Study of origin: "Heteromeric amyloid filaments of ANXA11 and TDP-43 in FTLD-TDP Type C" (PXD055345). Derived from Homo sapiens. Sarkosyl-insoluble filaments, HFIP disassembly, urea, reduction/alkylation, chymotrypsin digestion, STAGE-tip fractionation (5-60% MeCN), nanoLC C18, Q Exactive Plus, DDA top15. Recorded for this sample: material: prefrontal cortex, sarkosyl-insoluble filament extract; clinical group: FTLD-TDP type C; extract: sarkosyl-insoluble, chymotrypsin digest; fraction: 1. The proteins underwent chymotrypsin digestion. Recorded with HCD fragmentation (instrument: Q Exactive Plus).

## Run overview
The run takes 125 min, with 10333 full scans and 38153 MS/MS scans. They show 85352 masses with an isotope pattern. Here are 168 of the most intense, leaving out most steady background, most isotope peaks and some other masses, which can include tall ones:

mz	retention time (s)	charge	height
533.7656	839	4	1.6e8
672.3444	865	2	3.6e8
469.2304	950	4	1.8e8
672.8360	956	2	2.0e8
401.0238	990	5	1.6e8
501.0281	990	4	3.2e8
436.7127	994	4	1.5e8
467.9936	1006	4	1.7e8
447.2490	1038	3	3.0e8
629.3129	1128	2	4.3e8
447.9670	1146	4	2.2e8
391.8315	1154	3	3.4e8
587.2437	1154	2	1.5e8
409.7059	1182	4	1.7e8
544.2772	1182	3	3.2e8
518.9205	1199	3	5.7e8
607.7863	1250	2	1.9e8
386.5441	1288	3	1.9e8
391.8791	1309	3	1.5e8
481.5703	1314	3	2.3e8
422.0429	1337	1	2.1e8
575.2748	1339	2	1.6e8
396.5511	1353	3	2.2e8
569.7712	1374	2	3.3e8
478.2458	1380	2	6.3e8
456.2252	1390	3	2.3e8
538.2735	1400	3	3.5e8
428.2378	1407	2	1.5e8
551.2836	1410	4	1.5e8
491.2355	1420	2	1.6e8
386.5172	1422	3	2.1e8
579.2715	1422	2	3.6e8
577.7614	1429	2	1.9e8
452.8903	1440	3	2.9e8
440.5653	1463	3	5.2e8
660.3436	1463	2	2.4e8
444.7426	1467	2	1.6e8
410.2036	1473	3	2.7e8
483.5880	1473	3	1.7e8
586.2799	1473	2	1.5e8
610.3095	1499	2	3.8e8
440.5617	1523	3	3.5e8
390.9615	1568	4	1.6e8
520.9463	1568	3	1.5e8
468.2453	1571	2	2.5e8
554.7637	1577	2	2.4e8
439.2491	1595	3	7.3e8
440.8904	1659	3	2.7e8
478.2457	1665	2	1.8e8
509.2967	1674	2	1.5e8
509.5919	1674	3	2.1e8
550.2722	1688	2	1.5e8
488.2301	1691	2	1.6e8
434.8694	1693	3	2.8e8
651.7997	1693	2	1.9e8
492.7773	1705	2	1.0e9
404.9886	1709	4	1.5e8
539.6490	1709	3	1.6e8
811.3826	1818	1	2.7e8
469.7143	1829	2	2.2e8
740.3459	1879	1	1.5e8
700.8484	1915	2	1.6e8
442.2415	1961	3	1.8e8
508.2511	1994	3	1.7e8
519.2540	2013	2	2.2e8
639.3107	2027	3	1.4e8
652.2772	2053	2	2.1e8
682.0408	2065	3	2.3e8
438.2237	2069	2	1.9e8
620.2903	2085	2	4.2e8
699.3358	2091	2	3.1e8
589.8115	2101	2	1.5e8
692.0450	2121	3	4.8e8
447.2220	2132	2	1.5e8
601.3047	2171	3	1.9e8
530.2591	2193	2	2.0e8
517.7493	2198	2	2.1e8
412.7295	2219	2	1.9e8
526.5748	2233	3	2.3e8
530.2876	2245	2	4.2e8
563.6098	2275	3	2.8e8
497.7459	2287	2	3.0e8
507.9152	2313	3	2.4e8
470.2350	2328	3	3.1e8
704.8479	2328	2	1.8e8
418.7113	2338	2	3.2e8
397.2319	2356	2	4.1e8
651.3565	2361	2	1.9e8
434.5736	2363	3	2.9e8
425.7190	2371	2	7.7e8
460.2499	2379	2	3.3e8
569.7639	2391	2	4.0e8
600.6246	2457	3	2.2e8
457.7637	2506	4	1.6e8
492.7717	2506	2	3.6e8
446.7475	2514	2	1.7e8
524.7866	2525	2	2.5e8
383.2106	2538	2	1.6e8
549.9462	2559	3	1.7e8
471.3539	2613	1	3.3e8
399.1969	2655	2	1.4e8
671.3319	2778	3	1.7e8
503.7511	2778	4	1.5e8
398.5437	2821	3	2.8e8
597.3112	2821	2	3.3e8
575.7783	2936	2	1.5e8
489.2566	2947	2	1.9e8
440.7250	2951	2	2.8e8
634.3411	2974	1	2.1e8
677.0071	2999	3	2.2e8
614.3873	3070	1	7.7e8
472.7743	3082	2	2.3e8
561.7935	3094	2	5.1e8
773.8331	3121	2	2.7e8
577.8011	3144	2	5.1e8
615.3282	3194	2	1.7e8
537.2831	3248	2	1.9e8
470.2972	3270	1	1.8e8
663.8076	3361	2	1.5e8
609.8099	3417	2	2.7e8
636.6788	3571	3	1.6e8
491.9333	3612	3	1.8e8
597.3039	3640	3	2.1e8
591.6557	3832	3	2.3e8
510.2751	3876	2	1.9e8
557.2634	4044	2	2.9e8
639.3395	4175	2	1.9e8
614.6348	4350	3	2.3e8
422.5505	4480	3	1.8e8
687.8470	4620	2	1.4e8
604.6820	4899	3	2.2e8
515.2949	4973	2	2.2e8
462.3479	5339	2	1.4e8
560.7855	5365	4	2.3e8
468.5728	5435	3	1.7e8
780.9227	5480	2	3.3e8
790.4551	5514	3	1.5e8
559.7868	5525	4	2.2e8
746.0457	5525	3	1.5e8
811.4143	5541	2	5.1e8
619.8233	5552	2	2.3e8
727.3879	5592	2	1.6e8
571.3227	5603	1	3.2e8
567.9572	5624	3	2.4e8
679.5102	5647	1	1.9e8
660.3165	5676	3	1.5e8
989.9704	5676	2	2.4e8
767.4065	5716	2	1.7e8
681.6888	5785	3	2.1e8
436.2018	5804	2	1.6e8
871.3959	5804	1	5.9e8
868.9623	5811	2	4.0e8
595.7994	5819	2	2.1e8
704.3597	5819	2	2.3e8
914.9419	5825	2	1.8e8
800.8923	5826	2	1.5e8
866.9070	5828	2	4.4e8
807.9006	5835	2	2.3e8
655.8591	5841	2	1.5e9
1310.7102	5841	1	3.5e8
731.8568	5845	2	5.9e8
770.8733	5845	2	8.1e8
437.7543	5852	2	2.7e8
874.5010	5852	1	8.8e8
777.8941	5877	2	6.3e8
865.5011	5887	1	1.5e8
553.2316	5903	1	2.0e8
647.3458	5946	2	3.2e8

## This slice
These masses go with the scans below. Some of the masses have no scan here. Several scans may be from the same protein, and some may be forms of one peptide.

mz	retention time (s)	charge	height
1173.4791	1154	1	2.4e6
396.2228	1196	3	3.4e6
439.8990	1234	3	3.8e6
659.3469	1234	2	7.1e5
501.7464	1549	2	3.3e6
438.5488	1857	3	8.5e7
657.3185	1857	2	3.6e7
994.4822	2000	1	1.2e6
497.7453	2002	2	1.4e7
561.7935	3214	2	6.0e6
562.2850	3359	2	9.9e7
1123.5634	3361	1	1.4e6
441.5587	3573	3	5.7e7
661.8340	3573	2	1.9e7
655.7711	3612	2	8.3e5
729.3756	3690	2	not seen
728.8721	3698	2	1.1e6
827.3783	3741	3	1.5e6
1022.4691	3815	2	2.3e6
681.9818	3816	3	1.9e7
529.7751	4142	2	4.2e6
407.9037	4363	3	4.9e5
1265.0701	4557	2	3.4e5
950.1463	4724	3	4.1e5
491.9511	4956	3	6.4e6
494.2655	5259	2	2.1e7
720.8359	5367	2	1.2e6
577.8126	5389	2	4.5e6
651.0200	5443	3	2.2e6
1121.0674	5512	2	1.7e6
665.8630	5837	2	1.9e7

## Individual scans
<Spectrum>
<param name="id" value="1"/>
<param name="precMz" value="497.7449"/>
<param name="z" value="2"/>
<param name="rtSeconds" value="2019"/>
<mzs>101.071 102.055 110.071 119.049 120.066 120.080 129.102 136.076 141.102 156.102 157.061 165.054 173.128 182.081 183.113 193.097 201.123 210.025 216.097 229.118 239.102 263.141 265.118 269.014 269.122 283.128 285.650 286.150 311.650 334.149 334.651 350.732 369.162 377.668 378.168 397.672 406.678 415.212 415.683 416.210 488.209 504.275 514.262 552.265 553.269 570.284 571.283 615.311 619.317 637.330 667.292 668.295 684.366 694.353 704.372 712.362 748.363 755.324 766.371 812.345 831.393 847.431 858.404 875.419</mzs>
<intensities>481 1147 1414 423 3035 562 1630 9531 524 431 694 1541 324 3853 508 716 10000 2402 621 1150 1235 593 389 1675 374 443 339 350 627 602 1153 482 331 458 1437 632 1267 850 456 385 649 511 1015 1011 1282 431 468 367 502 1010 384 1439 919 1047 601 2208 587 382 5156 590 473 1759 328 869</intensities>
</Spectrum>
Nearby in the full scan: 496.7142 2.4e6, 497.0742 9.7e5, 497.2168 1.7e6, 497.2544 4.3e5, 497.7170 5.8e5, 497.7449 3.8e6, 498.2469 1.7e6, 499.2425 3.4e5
Peaks accounted for: a2 (201.123) | imm Y (136.076) | y6 (766.371) | y1 (182.081) | b5-H2O (553.269) | b2 (229.118) | imm E (102.055) | b4 (514.262) | y5 (637.330) | b6 (684.366) | y6-H2O (748.363) | y5-H2O (619.317) | b5 (571.283) | int(ER) (286.150)
Candidate: VEERGLEY (confidence 95%)
Source protein: Rho GTPase-activating protein 21 (ARHGAP21, Q5T5U3)

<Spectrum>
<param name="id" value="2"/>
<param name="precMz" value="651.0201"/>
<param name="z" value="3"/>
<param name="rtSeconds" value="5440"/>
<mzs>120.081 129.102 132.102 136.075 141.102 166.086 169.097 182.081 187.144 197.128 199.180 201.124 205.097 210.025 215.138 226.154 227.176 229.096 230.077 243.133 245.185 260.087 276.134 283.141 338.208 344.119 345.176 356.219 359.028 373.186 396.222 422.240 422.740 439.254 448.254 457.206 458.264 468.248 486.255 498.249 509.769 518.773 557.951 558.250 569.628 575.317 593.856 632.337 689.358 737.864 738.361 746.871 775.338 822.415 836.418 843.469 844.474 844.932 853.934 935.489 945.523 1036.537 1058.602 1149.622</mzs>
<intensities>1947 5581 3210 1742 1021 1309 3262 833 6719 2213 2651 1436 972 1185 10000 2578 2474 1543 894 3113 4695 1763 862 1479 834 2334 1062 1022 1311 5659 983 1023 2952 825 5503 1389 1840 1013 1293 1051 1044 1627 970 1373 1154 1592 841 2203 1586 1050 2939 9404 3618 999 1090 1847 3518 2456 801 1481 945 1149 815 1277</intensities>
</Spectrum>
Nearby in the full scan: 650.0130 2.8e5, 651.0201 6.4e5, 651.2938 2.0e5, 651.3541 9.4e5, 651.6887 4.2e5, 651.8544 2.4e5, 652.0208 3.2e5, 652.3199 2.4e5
Peaks accounted for: b13(2+) (746.871) | y2 (245.185) | y1 (132.102) | b13-NH3(2+) (738.361) | y2-H2O (227.176) | b15-H2O(2+) (844.932) | int(NND) (344.119) | b11(2+) (632.337) | imm Y (136.075) | b9(2+) (518.773) | b10(2+) (575.317) | b12(2+) (689.358) | b8 (935.489) | int(INND) (457.206) | b10 (1149.622) | b9 (1036.537) | b13-H2O(2+) (737.864) | b9-H2O(2+) (509.769) | b8(2+) (468.248) | b7 (822.415) | b15(2+) (853.934)
Candidate: KNSKYNSLTINNDITLL (confidence 99%)
Source protein: Chymotrypsinogen A (P00766, Bos taurus), a common contaminant

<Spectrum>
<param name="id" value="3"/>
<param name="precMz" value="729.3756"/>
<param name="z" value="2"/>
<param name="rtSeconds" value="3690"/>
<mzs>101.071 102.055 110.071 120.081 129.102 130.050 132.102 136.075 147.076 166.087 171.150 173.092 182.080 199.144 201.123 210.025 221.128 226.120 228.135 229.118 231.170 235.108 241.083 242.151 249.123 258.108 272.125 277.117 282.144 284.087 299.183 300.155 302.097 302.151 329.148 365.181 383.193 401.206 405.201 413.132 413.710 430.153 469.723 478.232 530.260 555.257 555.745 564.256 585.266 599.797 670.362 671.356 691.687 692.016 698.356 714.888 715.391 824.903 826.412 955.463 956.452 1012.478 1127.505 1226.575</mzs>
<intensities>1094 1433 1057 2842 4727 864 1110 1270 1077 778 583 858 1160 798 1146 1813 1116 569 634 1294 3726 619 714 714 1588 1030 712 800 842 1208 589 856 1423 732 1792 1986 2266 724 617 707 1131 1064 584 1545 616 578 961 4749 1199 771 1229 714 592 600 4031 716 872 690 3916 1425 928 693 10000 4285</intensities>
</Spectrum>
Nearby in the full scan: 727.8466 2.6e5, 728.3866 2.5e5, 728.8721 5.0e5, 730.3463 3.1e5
Peaks accounted for: b11 (1127.505) | b11(2+) (564.256) | b12 (1226.575) | b7 (698.356) | b8 (826.412) | y2 (231.170) | b9(2+) (478.232) | imm E (102.055) | b9 (955.463) | int(EGD) (302.097) | a7 (670.362) | int(EGD-H2O) (284.087) | b6 (585.266) | b8(2+) (413.710) | y1 (132.102) | imm Q (101.071) | int(QEGD) (430.153) | int(QE) (258.108) | b11-NH3(2+) (555.745) | int(VV) (199.144) | int(IQ) (242.151) | int(GDV) (272.125) | b10 (1012.478) | int(NI) (228.135) | b8-NH3(2+) (405.201) | b3 (299.183) | b9-NH3(2+) (469.723) | int(VV-CO) (171.150) | b11-H2O(2+) (555.257)
Candidate: AARDGNIQEGDVVL picked at isotope +1 (confidence 99%)
Source protein: Tight junction protein 1 (TJP1, Q07157)

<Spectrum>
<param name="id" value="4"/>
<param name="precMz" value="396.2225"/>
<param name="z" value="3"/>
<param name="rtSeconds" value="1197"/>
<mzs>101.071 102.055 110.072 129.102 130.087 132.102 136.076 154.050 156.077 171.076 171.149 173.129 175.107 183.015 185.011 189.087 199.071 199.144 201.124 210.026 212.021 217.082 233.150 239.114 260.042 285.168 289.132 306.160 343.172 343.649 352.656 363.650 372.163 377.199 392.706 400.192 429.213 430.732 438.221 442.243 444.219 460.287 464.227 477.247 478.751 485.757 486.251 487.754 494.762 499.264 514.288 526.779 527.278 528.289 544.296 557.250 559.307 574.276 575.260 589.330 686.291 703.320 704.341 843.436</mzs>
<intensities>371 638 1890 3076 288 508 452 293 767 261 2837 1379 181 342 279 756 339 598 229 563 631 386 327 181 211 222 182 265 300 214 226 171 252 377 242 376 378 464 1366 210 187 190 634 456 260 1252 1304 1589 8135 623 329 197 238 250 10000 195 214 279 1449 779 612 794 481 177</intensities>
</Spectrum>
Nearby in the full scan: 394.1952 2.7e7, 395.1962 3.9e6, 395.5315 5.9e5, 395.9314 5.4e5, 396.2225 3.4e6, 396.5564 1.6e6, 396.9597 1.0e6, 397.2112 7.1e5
Peaks accounted for: y9(2+) (544.296) | y8(2+) (494.762) | a2 (171.149) | y8-NH3(2+) (486.251) | y8-H2O(2+) (485.757) | y5 (589.330) | imm E (102.055) | int(VQRD) (499.264) | b2 (199.144) | y1 (132.102) | y7(2+) (430.732) | int(QRD) (400.192) | imm Q (101.071) | y2 (233.150) | int(QR) (285.168) | b7(2+) (442.243) | y4 (460.287) | y7-NH3 (843.436)
Candidate: VVQRDERATL (confidence 99%)
Source protein: Tight junction protein 1 (TJP1, Q07157)

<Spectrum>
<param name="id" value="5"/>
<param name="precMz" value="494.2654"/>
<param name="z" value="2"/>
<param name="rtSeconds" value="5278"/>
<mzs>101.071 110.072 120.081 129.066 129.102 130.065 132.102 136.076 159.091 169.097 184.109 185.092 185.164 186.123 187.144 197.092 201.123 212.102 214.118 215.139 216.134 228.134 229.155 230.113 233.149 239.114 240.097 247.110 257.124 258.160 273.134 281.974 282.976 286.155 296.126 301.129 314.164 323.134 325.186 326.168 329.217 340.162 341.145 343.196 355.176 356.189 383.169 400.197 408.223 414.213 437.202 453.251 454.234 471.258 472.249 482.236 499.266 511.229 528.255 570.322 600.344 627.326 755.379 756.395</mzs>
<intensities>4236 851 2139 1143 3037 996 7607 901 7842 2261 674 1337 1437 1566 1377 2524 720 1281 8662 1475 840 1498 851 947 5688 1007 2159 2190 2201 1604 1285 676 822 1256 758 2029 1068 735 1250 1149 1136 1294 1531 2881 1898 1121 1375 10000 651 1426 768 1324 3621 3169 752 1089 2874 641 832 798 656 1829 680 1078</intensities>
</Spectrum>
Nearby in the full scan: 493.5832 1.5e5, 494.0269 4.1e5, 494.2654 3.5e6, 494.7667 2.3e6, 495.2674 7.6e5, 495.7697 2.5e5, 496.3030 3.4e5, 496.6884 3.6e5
Peaks accounted for: b3 (400.197) | b2 (214.118) | imm W (159.091) | y1 (132.102) | y2 (233.149) | imm Q (101.071) | y4-H2O (471.258) | y3-H2O (343.196) | b4 (499.266) | b2-NH3 (197.092) | int(QQ) (257.124) | int(NW) (301.129) | b5 (627.326) | int(WV-CO) (258.160) | a2 (186.123) | int(VQ) (228.134) | y2-H2O (215.139) | int(WVQ) (414.213) | b3-NH3 (383.169) | int(NW-CO) (273.134) | int(QT-H2O) (212.102) | int(WV) (286.155) | int(VQQ) (356.189) | b4-NH3 (482.236) | y6-H2O (756.395) | int(QT) (230.113) | int(NWVQ) (528.255) | y5-H2O (570.322) | b6 (755.379)
Candidate: VNWVQQTL (confidence 99%)
Source protein: Chymotrypsinogen A (P00766, Bos taurus), a common contaminant

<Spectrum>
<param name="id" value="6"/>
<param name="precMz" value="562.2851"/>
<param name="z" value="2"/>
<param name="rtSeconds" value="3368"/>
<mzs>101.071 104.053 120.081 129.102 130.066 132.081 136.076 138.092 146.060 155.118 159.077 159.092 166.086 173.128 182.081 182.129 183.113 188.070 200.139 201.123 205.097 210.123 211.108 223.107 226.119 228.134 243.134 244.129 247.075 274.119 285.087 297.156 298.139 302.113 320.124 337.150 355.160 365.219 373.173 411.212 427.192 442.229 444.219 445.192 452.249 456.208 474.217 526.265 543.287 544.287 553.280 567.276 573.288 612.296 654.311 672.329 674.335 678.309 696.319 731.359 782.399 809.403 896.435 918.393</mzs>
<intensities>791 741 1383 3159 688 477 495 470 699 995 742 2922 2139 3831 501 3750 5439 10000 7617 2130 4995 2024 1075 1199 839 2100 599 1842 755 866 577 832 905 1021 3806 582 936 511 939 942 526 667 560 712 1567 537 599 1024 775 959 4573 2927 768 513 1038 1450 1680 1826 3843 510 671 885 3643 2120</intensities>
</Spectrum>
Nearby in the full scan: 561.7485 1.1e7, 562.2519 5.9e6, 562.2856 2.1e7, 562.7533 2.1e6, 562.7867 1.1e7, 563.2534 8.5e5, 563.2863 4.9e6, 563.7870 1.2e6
Peaks accounted for: a2 (200.139) | y2-H2O (205.097) | parent-H2O(2+) (553.280) | y6 (696.319) | y8 (896.435) | y5 (567.276) | y1 (166.086) | b2 (228.134) | b2-H2O (210.123) | y6-H2O (678.309) | y4 (452.249) | imm F (120.081) | y2 (223.107) | b2-NH3 (211.108) | b6-H2O (654.311) | int(Q[+0.9840]DK) (373.173) | b3-NH3 (298.139) | y7 (809.403) | b3-H2O (297.156) | a1 (101.071) | int(SLQ[+0.9840]D) (445.192) | b7-H2O (782.399) | b8-H2O(2+) (442.229) | int(Q[+0.9840]DKT) (474.217)
Candidate: QVSLQ[+0.9840]DKTGF (confidence 99%)
Source protein: Chymotrypsinogen A (P00766, Bos taurus) (or a close relative), a common contaminant

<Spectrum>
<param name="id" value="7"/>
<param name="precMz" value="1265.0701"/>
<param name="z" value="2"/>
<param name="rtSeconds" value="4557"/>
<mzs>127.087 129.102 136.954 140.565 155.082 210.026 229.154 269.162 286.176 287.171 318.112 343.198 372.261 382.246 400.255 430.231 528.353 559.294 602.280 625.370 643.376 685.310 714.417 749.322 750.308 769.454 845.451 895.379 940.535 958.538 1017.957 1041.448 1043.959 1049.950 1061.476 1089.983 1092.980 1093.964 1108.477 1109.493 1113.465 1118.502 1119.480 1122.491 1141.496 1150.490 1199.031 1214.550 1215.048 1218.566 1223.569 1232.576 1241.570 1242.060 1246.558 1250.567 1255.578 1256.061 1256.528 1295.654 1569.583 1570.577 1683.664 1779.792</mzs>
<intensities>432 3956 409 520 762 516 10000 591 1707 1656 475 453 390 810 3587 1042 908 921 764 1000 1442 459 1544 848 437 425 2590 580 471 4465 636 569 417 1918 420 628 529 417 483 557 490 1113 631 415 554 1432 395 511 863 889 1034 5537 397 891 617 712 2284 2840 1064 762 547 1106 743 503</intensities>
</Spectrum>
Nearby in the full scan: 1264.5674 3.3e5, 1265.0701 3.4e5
Peaks accounted for: y2 (229.154) | b9 (958.538) | b4 (400.255) | parent-H2O(2+) (1256.061) | b8 (845.451) | y3 (286.176) | b3 (287.171) | b7 (714.417) | b6 (643.376) | y5 (430.231) | b6-H2O (625.370) | b5 (528.353) | y8 (749.322) | b4-H2O (382.246) | y7 (602.280) | int(GP) (155.082) | b3-H2O (269.162) | b22-H2O(2+) (1041.448) | b24-H2O(2+) (1113.465) | int(DAM) (318.112) | b9-H2O (940.535) | y8-CH4SO (685.310) | y4 (343.198) | int(GP-CO) (127.087) | b23(2+) (1093.964) | b24(2+) (1122.491) | a4 (372.261)
Candidate: GTKIKDAMICAGASGVSSCM[+15.9949]GDSGGPL (confidence 99%)
Source protein: Chymotrypsinogen A (P00766, Bos taurus), a common contaminant

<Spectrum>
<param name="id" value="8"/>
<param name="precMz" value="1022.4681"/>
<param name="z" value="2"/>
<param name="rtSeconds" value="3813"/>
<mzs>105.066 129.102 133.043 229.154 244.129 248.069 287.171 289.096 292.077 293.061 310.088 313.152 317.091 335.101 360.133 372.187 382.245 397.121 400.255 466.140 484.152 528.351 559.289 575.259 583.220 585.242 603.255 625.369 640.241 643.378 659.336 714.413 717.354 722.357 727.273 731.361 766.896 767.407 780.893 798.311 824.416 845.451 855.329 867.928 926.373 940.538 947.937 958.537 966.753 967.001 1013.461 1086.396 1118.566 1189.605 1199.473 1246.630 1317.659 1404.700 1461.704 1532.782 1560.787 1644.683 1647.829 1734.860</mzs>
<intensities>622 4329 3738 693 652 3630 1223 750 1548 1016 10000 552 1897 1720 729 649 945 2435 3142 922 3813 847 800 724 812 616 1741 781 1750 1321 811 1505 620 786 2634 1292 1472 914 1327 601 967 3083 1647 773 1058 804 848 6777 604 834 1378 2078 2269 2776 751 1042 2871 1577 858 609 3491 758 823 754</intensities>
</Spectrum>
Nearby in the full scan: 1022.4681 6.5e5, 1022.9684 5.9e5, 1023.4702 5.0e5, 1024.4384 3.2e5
Against scan 7, this peptide measures about 485.20 Da lighter. The peaks in common include scan 7's b3, b4, b5, b6, b7, b8 and b9.
Peaks accounted for: y2 (310.088) | b9 (958.537) | y4 (484.152) | imm C(cam) (133.043) | int(SC[+57.0215]) (248.069) | b16 (1560.787) | b4 (400.255) | b8 (845.451) | b13 (1317.659) | b11 (1189.605) | y7 (727.273) | y3 (397.121) | b10 (1118.566) | y11 (1086.396) | int(SSC[+57.0215]-H2O) (317.091) | y6 (640.241) | int(SSC[+57.0215]) (335.101) | y9 (855.329) | b14 (1404.700) | y2-H2O (292.077) | b7 (714.413) | parent-H2O(2+) (1013.461) | b16(2+) (780.893) | b6 (643.378) | b15(2+) (731.361) | b3 (287.171) | y10 (926.373) | b12 (1246.630) | b17(2+) (824.416) | b4-H2O (382.245) | y4-H2O (466.140) | b15 (1461.704) | b19(2+) (947.937) | b5 (528.351) | b17 (1647.829) | y5 (583.220) | b13(2+) (659.336) | b9-H2O (940.538) | b15-H2O(2+) (722.357) | b6-H2O (625.369) | b18(2+) (867.928) | y16 (1644.683) | b18 (1734.860) | y12 (1199.473) | int(C[+57.0215]AG) (289.096) | int(C[+57.0215]AGA) (360.133) | int(KD) (244.129) | a16 (1532.782) | y8 (798.311)
Candidate: GTKIKDAMIC[+57.0215]AGASGVSSC[+57.0215]M (confidence 99%)
Source protein: Chymotrypsinogen A (P00766, Bos taurus), a common contaminant

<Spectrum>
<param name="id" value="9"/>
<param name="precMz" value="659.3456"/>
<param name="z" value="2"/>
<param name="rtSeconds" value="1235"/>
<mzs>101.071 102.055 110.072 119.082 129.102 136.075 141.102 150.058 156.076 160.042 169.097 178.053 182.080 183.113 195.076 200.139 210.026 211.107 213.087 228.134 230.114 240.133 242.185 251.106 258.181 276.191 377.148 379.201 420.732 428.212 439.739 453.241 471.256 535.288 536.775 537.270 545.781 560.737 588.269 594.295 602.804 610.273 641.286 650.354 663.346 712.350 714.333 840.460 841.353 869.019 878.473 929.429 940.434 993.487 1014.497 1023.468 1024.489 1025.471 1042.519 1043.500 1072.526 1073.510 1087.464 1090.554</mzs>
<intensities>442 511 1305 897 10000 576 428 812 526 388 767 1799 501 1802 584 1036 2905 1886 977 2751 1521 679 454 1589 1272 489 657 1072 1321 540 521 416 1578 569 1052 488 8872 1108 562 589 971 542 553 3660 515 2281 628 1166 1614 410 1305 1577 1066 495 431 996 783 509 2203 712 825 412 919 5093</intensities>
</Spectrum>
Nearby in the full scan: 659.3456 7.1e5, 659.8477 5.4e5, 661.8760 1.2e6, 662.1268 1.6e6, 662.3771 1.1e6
Peaks accounted for: y10(2+) (545.781) | y10 (1090.554) | b2 (228.134) | b2-NH3 (211.107) | y2 (251.106) | y8 (878.473) | y3 (379.201) | y10-H2O(2+) (536.775) | a2 (200.139) | y11(2+) (602.804) | y1 (150.058) | y11-NH3(2+) (594.295) | y5 (535.288) | int(PDSK) (428.212) | y8(2+) (439.739) | y6 (663.346) | y9 (993.487) | y10-NH3(2+) (537.270) | imm Q (101.071)
Candidate: LNPDSKQGVKTM (confidence 99%)
Source protein: Tight junction protein 1 (TJP1, Q07157)

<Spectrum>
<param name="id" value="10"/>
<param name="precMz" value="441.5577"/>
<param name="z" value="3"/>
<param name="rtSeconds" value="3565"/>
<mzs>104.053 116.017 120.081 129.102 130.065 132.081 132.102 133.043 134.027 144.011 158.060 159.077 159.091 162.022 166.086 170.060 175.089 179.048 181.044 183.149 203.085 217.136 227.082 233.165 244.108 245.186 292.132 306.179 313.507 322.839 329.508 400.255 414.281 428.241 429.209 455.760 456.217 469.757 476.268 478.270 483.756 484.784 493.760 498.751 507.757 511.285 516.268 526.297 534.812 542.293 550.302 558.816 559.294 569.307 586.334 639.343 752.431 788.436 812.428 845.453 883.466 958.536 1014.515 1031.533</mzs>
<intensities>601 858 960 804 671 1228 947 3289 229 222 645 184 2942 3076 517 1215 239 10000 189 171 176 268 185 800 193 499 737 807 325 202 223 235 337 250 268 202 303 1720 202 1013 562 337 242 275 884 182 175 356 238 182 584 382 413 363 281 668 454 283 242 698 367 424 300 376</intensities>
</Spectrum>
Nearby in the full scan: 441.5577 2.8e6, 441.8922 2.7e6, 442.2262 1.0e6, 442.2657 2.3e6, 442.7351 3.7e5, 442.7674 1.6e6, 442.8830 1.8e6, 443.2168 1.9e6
Peaks accounted for: y1 (179.048) | imm C(cam) (133.043) | imm W (159.091) | b9-NH3(2+) (507.757) | y2 (292.132) | imm M (104.053) | b9 (1031.533) | b8-NH3 (883.466) | b5-NH3 (569.307) | b9-NH3 (1014.515) | b5 (586.334) | b7-NH3 (812.428) | int(GTKI) (400.255) | b2 (244.108) | b9(2+) (516.268)
Candidate: WGTKIKDAMIC[+57.0215] (confidence 90%)
Source protein: Chymotrypsinogen A (P00766, Bos taurus), a common contaminant

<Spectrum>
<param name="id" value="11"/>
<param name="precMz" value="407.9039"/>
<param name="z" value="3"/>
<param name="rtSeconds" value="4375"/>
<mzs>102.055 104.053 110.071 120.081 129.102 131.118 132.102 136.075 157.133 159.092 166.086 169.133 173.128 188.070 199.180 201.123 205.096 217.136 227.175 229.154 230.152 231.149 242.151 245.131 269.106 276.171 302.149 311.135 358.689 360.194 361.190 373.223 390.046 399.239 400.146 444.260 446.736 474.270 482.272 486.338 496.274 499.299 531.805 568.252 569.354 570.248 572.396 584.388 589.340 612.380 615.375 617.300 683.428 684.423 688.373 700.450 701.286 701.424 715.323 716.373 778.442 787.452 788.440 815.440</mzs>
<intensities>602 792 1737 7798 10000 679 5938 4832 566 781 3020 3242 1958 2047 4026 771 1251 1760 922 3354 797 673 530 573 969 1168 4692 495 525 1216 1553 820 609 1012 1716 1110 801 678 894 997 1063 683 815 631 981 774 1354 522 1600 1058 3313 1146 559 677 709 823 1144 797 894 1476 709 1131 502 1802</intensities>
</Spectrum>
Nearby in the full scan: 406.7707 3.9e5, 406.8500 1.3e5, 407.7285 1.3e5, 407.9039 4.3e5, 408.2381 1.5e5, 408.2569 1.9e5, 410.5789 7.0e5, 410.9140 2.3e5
Peaks accounted for: imm F (120.081) | y1 (132.102) | imm Y (136.075) | y5 (615.375) | int(PAYERV) (716.373) | b2 (276.171) | int(PAYER) (617.300) | b4 (444.260) | b8(2+) (496.274) | y4 (486.338) | b3 (373.223) | b7(2+) (446.736) | y6 (778.442) | imm E (102.055)
Candidate: KFPAYERVVL (confidence 99%)
Source protein: Tight junction protein 1 (TJP1, Q07157)

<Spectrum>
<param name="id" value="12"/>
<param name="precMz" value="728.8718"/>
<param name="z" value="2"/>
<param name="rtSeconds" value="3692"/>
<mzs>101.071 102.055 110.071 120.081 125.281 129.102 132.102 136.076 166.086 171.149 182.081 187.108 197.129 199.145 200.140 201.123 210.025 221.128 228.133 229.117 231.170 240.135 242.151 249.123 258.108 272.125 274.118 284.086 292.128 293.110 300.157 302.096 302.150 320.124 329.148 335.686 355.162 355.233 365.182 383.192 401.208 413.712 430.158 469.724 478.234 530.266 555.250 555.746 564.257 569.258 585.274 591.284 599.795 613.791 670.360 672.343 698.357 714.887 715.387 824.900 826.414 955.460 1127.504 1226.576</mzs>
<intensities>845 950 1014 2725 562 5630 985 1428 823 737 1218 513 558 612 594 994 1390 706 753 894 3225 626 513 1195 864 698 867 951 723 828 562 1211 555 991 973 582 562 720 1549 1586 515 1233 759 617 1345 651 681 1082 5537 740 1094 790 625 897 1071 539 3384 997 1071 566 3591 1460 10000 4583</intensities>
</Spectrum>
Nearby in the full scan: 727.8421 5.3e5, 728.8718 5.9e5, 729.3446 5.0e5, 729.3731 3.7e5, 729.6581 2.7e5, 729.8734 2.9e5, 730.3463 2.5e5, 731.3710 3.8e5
Peaks accounted for: b11 (1127.504) | b11(2+) (564.257) | b12 (1226.576) | b8 (826.414) | b7 (698.357) | y2 (231.170) | b9 (955.460) | b9(2+) (478.234) | b8(2+) (413.712) | int(EGD) (302.096) | b6 (585.274) | b11-NH3(2+) (555.746) | a7 (670.360) | y1 (132.102) | int(EGD-H2O) (284.086) | imm E (102.055) | b12(2+) (613.791) | int(QE) (258.108) | imm Q (101.071) | int(QEGD) (430.158) | int(NI) (228.133) | int(VV-CO) (171.149) | int(GDV) (272.125) | b11-H2O(2+) (555.250) | b9-NH3(2+) (469.724) | int(VV) (199.145) | int(NI-CO) (200.140) | int(IQ) (242.151)
Candidate: AARDGNIQEGDVVL (confidence 99%)
Source protein: Tight junction protein 1 (TJP1, Q07157)

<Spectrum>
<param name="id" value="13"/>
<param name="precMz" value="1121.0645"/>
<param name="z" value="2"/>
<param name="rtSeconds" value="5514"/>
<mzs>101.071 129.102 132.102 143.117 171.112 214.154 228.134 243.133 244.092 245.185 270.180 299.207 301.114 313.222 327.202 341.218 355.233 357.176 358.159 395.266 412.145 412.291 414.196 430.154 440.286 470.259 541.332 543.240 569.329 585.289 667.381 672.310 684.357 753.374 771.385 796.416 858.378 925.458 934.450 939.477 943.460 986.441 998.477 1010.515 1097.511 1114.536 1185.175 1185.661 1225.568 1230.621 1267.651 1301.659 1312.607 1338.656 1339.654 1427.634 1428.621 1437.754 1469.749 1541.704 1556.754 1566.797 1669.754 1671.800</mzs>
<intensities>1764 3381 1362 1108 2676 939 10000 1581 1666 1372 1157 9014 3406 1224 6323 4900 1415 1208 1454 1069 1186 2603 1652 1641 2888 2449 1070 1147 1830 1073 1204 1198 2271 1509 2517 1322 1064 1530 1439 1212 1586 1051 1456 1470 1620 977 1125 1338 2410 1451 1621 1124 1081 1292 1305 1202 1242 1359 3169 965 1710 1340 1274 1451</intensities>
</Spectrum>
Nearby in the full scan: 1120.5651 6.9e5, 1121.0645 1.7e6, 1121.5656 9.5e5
Peaks accounted for: b3 (228.134) | a4 (299.207) | b4 (327.202) | int(AGVL) (341.218) | int(GDQ) (301.114) | y14 (1469.749) | b5 (440.286) | b2 (171.112) | a5 (412.291) | b8 (771.385) | y4-H2O (470.259) | b7 (684.357) | b6 (569.329) | imm Q (101.071) | int(DQ) (244.092) | int(GDQI) (414.196) | int(EGDQ) (430.154) | b13 (1267.651) | int(LE) (243.133) | b8-H2O (753.374) | b11 (1010.515) | b20(2+) (998.477) | int(LED) (358.159) | y11 (1230.621) | y16 (1671.800) | b19(2+) (934.450) | y3-H2O (355.233) | y2 (245.185) | y1 (132.102) | b15 (1437.754) | b16 (1566.797) | b10 (939.477) | int(DQI) (357.176) | int(GVL) (270.180) | y12 (1301.659) | a2 (143.117) | a6 (541.332)
Candidate: VAGVLEDSPAAKEGLEEGDQIL picked at isotope +1 (confidence 99%)
Source protein: Tight junction protein 1 (TJP1, Q07157)

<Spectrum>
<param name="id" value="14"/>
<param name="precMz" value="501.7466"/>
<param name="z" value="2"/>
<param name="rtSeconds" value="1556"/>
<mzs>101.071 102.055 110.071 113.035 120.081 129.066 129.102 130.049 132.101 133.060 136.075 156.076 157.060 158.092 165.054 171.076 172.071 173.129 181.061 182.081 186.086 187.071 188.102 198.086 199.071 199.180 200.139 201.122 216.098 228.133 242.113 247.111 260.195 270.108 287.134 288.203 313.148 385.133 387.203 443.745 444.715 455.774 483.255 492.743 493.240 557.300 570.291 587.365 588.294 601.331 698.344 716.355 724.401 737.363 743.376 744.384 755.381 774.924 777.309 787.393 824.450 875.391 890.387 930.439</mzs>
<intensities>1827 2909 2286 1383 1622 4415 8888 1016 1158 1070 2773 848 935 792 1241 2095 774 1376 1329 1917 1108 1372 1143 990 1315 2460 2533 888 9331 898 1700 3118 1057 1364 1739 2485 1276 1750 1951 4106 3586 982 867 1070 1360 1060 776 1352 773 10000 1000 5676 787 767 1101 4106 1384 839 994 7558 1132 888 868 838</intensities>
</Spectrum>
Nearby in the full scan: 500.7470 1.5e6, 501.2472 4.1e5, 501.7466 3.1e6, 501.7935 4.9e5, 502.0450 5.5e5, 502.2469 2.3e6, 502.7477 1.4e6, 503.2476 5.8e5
Peaks accounted for: y5 (601.331) | b2 (216.098) | y7 (787.393) | y6 (716.355) | y2 (288.203) | b4-NH3 (385.133) | b3 (287.134) | b3-NH3 (270.108) | b2-NH3 (199.071) | y1 (132.101) | a2 (188.102) | parent-H2O(2+) (492.743) | y6-H2O (698.344) | b2-H2O (198.086) | y4-NH3 (483.255)
Candidate: TNAN[+0.9840]TPDRL (confidence 99%)
Source protein: Chymotrypsinogen A (P00766, Bos taurus), a common contaminant

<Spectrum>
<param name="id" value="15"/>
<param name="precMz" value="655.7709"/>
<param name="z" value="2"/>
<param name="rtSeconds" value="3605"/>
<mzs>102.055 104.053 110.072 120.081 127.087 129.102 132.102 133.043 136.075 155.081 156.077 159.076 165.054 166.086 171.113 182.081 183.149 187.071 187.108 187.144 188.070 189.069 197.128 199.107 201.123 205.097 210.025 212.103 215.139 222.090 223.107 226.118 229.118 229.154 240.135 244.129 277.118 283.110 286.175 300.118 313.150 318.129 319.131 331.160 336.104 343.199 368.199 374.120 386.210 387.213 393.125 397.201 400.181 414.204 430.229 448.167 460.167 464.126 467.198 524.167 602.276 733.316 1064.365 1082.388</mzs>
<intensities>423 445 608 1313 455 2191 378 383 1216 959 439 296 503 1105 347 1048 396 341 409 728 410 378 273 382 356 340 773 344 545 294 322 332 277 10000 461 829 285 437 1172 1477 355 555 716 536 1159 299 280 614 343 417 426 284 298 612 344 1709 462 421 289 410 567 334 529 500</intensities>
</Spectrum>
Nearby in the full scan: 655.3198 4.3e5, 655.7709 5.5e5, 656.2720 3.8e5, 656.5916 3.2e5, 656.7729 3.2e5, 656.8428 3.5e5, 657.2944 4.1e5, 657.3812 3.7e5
Against scan 7, the neutral mass is about 1218.60 Da lighter. Shared peaks include that scan's y2, y3, y4, y5 and y7.
Peaks accounted for: y2 (229.154) | y3 (286.175) | b3 (244.129) | y7 (602.276) | b4 (331.160) | b12-H2O (1064.365) | b12 (1082.388) | imm M (104.053) | int(C[+57.0215]MGD) (464.126) | imm C(cam) (133.043) | y1 (132.102) | b4-H2O (313.150) | y5 (430.229) | int(GGP) (212.103) | y8 (733.316) | b3-H2O (226.118) | y4 (343.199) | b5-H2O (400.181)
Candidate: SGVSSC[+57.0215]MGDSGGPL (confidence 99%)
Source protein: Chymotrypsinogen A (P00766, Bos taurus) (or a close relative), a common contaminant

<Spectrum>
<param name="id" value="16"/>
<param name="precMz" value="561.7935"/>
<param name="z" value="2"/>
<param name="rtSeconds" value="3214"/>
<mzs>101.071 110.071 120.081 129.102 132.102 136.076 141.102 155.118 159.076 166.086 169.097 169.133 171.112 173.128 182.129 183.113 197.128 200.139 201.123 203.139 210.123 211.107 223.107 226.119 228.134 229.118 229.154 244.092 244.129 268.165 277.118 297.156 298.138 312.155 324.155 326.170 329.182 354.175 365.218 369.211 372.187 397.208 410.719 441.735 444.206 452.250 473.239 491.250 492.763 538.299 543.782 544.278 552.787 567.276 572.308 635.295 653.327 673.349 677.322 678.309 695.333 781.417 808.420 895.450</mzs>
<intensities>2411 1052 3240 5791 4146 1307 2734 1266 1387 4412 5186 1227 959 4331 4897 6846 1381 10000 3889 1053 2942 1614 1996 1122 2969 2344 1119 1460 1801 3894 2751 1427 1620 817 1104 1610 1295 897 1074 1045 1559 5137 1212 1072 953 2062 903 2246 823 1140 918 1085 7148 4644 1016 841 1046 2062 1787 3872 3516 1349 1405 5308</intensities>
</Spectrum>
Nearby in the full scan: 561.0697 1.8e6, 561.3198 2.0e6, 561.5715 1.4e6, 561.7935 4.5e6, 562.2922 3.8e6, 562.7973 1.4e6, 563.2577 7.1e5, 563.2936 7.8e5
Relative to scan 6, the neutral mass is about 0.98 Da lighter. Recurring here: scan 6's b2, y1, y2, y4 and y5. Moved by the same mass: that scan's y6 to 695.333, y7 to 808.420, y8 to 895.450.
Peaks accounted for: a2 (200.139) | parent-H2O(2+) (552.787) | int(SL-H2O) (183.113) | y8 (895.450) | y5 (567.276) | y1 (166.086) | int(SL-CO) (173.128) | int(SL) (201.123) | y6-NH3 (678.309) | y6 (695.333) | imm F (120.081) | b2 (228.134) | b2-H2O (210.123) | a1 (101.071) | y4 (452.250) | y2 (223.107) | int(DK) (244.129) | y6-H2O (677.322) | b3-NH3 (298.138) | b2-NH3 (211.107) | int(QDK) (372.187) | int(QD) (244.092) | b3-H2O (297.156) | y7 (808.420) | int(TG) (159.076) | b7-H2O (781.417) | int(SLQ) (329.182) | b5-H2O (538.299) | y3 (324.155) | b8-H2O(2+) (441.735) | b6-H2O (653.327) | int(SLQD) (444.206) | int(QDKT) (473.239)
Candidate: QVSLQDKTGF (confidence 99%)
Source protein: Chymotrypsinogen A (P00766, Bos taurus) (or a close relative), a common contaminant

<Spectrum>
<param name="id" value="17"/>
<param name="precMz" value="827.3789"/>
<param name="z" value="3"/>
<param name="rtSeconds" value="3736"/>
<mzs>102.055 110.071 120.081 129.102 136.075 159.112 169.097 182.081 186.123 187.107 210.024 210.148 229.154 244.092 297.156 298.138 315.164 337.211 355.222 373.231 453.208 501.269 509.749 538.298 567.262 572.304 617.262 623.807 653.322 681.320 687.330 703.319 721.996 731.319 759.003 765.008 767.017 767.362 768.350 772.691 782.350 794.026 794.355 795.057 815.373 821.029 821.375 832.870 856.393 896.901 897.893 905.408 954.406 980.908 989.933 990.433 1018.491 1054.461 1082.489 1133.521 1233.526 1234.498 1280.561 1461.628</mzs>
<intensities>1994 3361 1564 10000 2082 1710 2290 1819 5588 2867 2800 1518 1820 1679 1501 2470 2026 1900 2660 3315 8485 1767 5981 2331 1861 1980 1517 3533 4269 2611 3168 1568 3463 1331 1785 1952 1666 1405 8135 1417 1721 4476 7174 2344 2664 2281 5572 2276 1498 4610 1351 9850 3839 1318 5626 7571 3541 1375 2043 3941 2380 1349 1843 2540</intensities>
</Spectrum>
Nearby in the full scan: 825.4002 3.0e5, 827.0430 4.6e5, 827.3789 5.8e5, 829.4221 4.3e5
Peaks accounted for: y7 (905.408) | y7(2+) (453.208) | y6 (768.350) | y18(2+) 13C (990.433) | y22(3+) 13C (794.355) | y8(2+) (509.749) | y18(2+) (989.933) | int(GK) (186.123) | parent-NH3(3+) (821.375) | y16(2+) (896.901) | y22(3+) (794.026) | y5 (653.322) | y9 (1133.521) | y17(2+) (954.406) | y8 (1018.491) | y10(2+) (623.807) | y20(3+) (721.996) | imm H (110.071) | b7 (687.330) | b2 (187.107) | y11(2+) (681.320) | b15 (1461.628) | b3-H2O (298.138) | b13 (1233.526) | y4 (538.298) | b2-H2O (169.097) | y14(2+) (832.870) | imm Y (136.075) | y20(2+) (1082.489) | int(EGK) (315.164) | imm E (102.055) | b6 (572.304) | y21(3+) (765.008) | y9(2+) (567.262) | y1 (182.081) | b5 (501.269) | y13(2+) (782.350) | a2 (159.112) | int(ADG) (244.092) | b13(2+) (617.262) | int(EGK-H2O) (297.156) | b17(2+) (856.393) | b15(2+) (731.319)
Candidate: VSEGKADGATSDDLDLHDDRLSY picked at isotope +1 (confidence 99%)
Source protein: Tight junction protein 1 (TJP1, Q07157)

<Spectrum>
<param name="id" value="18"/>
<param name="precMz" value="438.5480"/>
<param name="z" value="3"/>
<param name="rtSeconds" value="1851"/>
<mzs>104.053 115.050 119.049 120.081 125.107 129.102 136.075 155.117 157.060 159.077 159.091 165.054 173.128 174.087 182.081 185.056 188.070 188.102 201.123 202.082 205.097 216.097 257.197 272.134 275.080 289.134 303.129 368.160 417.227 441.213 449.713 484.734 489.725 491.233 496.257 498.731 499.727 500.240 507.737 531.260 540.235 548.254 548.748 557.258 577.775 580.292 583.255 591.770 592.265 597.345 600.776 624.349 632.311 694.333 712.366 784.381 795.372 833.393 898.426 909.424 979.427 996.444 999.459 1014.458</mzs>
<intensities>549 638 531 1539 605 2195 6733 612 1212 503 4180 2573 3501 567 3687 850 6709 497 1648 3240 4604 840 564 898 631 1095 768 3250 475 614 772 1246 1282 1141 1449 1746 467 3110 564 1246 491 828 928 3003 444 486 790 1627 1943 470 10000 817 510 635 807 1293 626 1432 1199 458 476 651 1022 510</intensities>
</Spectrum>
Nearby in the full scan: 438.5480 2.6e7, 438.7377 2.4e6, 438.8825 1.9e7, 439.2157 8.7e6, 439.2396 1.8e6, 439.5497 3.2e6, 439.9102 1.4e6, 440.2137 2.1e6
Peaks accounted for: y9(2+) (600.776) | imm Y (136.075) | y1 (205.097) | imm W (159.091) | a2 (173.128) | y2 (368.160) | int(SN) (202.082) | y7(2+) (500.240) | y8(2+) (557.258) | y9-NH3(2+) (592.265) | b2 (201.123) | y9-H2O(2+) (591.770) | y3 (496.257) | y5 (784.381) | y6 (898.426) | y7-H2O(2+) (491.233) | int(C[+57.0215]K) (289.134) | y7 (999.459) | y8-NH3(2+) (548.748) | int(NT) (216.097) | y8-H2O(2+) (548.254) | y4 (624.349) | y6(2+) (449.713) | int(SNT) (303.129) | int(NC[+57.0215]) (275.080) | int(SN-CO) (174.087) | int(KK) (257.197) | int(NT-CO) (188.102) | int(C[+57.0215]KKY) (580.292) | int(C[+57.0215]KK) (417.227)
Candidate: LSNTNC[+57.0215]KKYW (confidence 99%)
Source protein: Chymotrypsinogen A (P00766, Bos taurus), a common contaminant

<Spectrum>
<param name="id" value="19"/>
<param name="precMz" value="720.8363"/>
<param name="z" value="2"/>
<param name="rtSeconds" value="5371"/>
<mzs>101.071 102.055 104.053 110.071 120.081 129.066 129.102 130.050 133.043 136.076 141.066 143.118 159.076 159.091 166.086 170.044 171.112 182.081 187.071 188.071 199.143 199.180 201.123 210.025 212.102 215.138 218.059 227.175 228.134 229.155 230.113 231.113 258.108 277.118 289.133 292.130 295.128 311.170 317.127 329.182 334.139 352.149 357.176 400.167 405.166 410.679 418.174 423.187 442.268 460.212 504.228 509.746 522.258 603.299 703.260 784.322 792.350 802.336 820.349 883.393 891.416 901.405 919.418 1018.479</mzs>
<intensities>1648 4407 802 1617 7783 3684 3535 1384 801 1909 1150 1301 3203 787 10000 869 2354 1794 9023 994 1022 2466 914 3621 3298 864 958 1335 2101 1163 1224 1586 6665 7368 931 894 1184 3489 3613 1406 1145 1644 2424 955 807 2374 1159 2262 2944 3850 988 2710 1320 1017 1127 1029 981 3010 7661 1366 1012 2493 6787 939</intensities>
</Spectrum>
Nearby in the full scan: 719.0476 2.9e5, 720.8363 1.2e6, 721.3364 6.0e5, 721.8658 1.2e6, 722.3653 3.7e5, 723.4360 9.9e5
Peaks accounted for: y1 (166.086) | int(GE) (187.071) | imm F (120.081) | b8 (820.349) | y2-H2O (277.118) | b9 (919.418) | int(AGE) (258.108) | imm E (102.055) | int(AG) (129.066) | b3 (317.127) | int(GE-CO) (159.076) | b8-H2O (802.336) | b9-H2O (901.405) | int(VAGE) (357.176) | int(VA) (171.112) | y4 (423.187) | int(VAG) (228.134) | int(AG-CO) (101.071) | y3 (352.149) | y5 (522.258) | int(VA-CO) (143.118) | y2 (295.128) | b4 (418.174) | y3-H2O (334.139) | int(VV) (199.143) | a9 (891.416) | a8 (792.350) | b2 (218.059) | b4-H2O (400.167) | b10 (1018.479) | a3 (289.133) | int(VT) (201.123) | a1 (133.043)
Candidate: C[+57.0215]GVTTSDVVVAGEF (confidence 99%)
Source protein: Chymotrypsinogen A (P00766, Bos taurus), a common contaminant

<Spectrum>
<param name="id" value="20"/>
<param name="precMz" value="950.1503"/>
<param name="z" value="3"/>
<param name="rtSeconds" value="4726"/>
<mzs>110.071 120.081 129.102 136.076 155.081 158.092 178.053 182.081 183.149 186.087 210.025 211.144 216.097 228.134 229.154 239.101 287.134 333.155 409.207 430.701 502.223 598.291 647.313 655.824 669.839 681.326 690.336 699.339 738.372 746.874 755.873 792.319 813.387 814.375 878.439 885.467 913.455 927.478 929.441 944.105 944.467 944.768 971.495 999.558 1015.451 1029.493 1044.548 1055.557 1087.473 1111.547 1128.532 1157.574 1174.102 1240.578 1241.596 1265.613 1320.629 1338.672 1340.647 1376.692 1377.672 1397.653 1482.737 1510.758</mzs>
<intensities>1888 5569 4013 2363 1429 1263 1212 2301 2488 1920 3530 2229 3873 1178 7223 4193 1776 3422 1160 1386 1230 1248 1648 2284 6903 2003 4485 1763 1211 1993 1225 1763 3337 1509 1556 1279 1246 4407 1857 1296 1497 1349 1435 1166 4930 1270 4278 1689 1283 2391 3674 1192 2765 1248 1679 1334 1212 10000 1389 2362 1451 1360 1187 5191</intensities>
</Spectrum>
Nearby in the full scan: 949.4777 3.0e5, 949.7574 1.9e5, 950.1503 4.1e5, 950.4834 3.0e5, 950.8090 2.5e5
Peaks accounted for: y11 (1338.672) | y11(2+) (669.839) | b14 (1510.758) | y8 (1015.451) | b13-H2O(2+) (690.336) | b2 (216.097) | y9 (1128.532) | y6 (813.387) | y20(2+) (1174.102) | int(LP-CO) (183.149) | b10 (1111.547) | imm Y (136.076) | y1 (182.081) | b12(2+) (655.824) | int(LP) (211.144) | b14-H2O(2+) (746.874) | int(NA) (186.087) | b3 (287.134) | b13(2+) (699.339) | b12-NH3(2+) (647.313) | parent-NH3(3+) (944.467) | int(NA-CO) (158.092) | b5 (502.223)
Candidate: TNANTPDRLQQASLPLLSN[+0.9840]TNC[+57.0215]KKY (confidence 60%); alternatively TNANTPDRLQQASLPLLSNTN[+0.9840]C[+57.0215]KKY (confidence 35%)
Source protein: Chymotrypsinogen A (P00766, Bos taurus), a common contaminant

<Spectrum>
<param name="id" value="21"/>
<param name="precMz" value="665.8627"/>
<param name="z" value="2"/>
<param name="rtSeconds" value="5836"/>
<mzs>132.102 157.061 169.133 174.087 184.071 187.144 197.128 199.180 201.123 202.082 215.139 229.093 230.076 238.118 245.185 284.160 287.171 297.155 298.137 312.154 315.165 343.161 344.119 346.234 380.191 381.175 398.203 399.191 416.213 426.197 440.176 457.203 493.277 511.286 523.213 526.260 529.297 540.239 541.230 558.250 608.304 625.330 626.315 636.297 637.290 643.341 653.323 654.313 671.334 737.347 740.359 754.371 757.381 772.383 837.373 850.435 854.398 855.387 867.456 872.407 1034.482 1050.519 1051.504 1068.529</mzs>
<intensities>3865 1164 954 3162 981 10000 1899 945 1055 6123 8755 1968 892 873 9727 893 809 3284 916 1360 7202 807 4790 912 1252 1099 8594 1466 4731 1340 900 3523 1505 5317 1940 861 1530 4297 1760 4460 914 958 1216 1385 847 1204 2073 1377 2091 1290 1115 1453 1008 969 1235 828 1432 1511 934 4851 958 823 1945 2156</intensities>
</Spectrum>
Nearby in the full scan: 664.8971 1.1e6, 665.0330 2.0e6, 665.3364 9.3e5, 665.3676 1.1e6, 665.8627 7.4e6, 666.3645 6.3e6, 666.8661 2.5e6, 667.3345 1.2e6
Compared with scan 2, the neutral mass is about 620.33 Da lighter. Recurring here: scan 2's y1 and y2. Shifted by that mass: that scan's b7 to 202.082 (b2 here), b8 to 315.165 (b3 here), b9 to 416.213 (b4 here), b10 to 529.297 (b5 here).
Peaks accounted for: int(LT-CO) (187.144) | y2 (245.185) | int(LT) (215.139) | b4-H2O (398.203) | b3 (315.165) | b2 (202.082) | b5-H2O (511.286) | b8 (872.407) | int(NND) (344.119) | b4 (416.213) | y1 (132.102) | int(INND) (457.203) | b3-H2O (297.155) | a2 (174.087) | b10-H2O (1068.529) | int(NN) (229.093) | int(LT-H2O) (197.128) | b5 (529.297) | b8-NH3 (855.387) | b4-NH3 (399.191) | b8-H2O (854.398) | b6-NH3 (626.315) | b6 (643.341) | b7-NH3 (740.359) | int(SL) (201.123) | b7 (757.381) | b2-H2O (184.071) | b6-H2O (625.330) | b3-NH3 (298.137) | y3 (346.234) | int(ND) (230.076) | a3 (287.171) | int(NDI) (343.161)
Candidate: NSLTINNDITLL (confidence 99%)
Source protein: Chymotrypsinogen A (P00766, Bos taurus), a common contaminant

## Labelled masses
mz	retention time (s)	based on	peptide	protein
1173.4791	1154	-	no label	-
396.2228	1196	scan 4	VVQRDERATL	TJP1
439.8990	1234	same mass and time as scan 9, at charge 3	LNPDSKQGVKTM	TJP1
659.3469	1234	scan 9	LNPDSKQGVKTM	TJP1
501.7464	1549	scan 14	TNAN[+0.9840]TPDRL	Chymotrypsinogen A (P00766) of Bos taurus, a contaminant
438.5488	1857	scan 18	LSNTNC[+57.0215]KKYW	Chymotrypsinogen A (P00766) of Bos taurus, a contaminant
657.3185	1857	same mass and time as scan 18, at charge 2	LSNTNC[+57.0215]KKYW	Chymotrypsinogen A (P00766) of Bos taurus, a contaminant
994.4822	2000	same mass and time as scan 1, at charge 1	VEERGLEY	ARHGAP21
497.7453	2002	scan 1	VEERGLEY	ARHGAP21
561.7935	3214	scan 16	QVSLQDKTGF	Chymotrypsinogen A (P00766) of Bos taurus (or a close relative), a contaminant
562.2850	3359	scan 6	QVSLQ[+0.9840]DKTGF	Chymotrypsinogen A (P00766) of Bos taurus (or a close relative), a contaminant
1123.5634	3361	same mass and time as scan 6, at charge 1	QVSLQ[+0.9840]DKTGF	Chymotrypsinogen A (P00766) of Bos taurus (or a close relative), a contaminant
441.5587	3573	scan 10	WGTKIKDAMIC[+57.0215]	Chymotrypsinogen A (P00766) of Bos taurus, a contaminant
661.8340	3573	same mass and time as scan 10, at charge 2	WGTKIKDAMIC[+57.0215]	Chymotrypsinogen A (P00766) of Bos taurus, a contaminant
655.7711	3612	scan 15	SGVSSC[+57.0215]MGDSGGPL	Chymotrypsinogen A (P00766) of Bos taurus (or a close relative), a contaminant
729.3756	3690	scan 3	AARDGNIQEGDVVL picked at isotope +1	TJP1
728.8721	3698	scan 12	AARDGNIQEGDVVL	TJP1
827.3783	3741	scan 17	VSEGKADGATSDDLDLHDDRLSY picked at isotope +1	TJP1
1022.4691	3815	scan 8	GTKIKDAMIC[+57.0215]AGASGVSSC[+57.0215]M	Chymotrypsinogen A (P00766) of Bos taurus, a contaminant
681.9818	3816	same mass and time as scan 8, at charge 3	GTKIKDAMIC[+57.0215]AGASGVSSC[+57.0215]M	Chymotrypsinogen A (P00766) of Bos taurus, a contaminant
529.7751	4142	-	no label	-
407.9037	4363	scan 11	KFPAYERVVL	TJP1
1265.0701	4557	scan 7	GTKIKDAMICAGASGVSSCM[+15.9949]GDSGGPL	Chymotrypsinogen A (P00766) of Bos taurus, a contaminant
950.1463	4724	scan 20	TNANTPDRLQQASLPLLSN[+0.9840]TNC[+57.0215]KKY (site uncertain)	Chymotrypsinogen A (P00766) of Bos taurus, a contaminant
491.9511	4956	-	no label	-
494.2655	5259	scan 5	VNWVQQTL	Chymotrypsinogen A (P00766) of Bos taurus, a contaminant
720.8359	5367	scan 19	C[+57.0215]GVTTSDVVVAGEF	Chymotrypsinogen A (P00766) of Bos taurus, a contaminant
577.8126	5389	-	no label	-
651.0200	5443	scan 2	KNSKYNSLTINNDITLL	Chymotrypsinogen A (P00766) of Bos taurus, a contaminant
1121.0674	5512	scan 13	VAGVLEDSPAAKEGLEEGDQIL picked at isotope +1	TJP1
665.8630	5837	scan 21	NSLTINNDITLL	Chymotrypsinogen A (P00766) of Bos taurus, a contaminant

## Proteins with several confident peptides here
- Scans 2, 5, 6, 7, 8, 10, 14, 15, 16, 18, 19, 20 and 21: 12 peptides of Chymotrypsinogen A (P00766, Bos taurus), a common contaminant. These scans cover residues 30-39, 58-71, 90-106, 147-199 and 235-242 of its 245 residues. 2 of the peptides could also come from a close relative.
- Scans 3, 4, 9, 11, 12, 13 and 17: 6 peptides of Tight junction protein 1 (TJP1, Q07157). These scans cover residues 217-230, 259-268, 447-468, 629-638, 728-739 and 800-822 of its 1748 residues.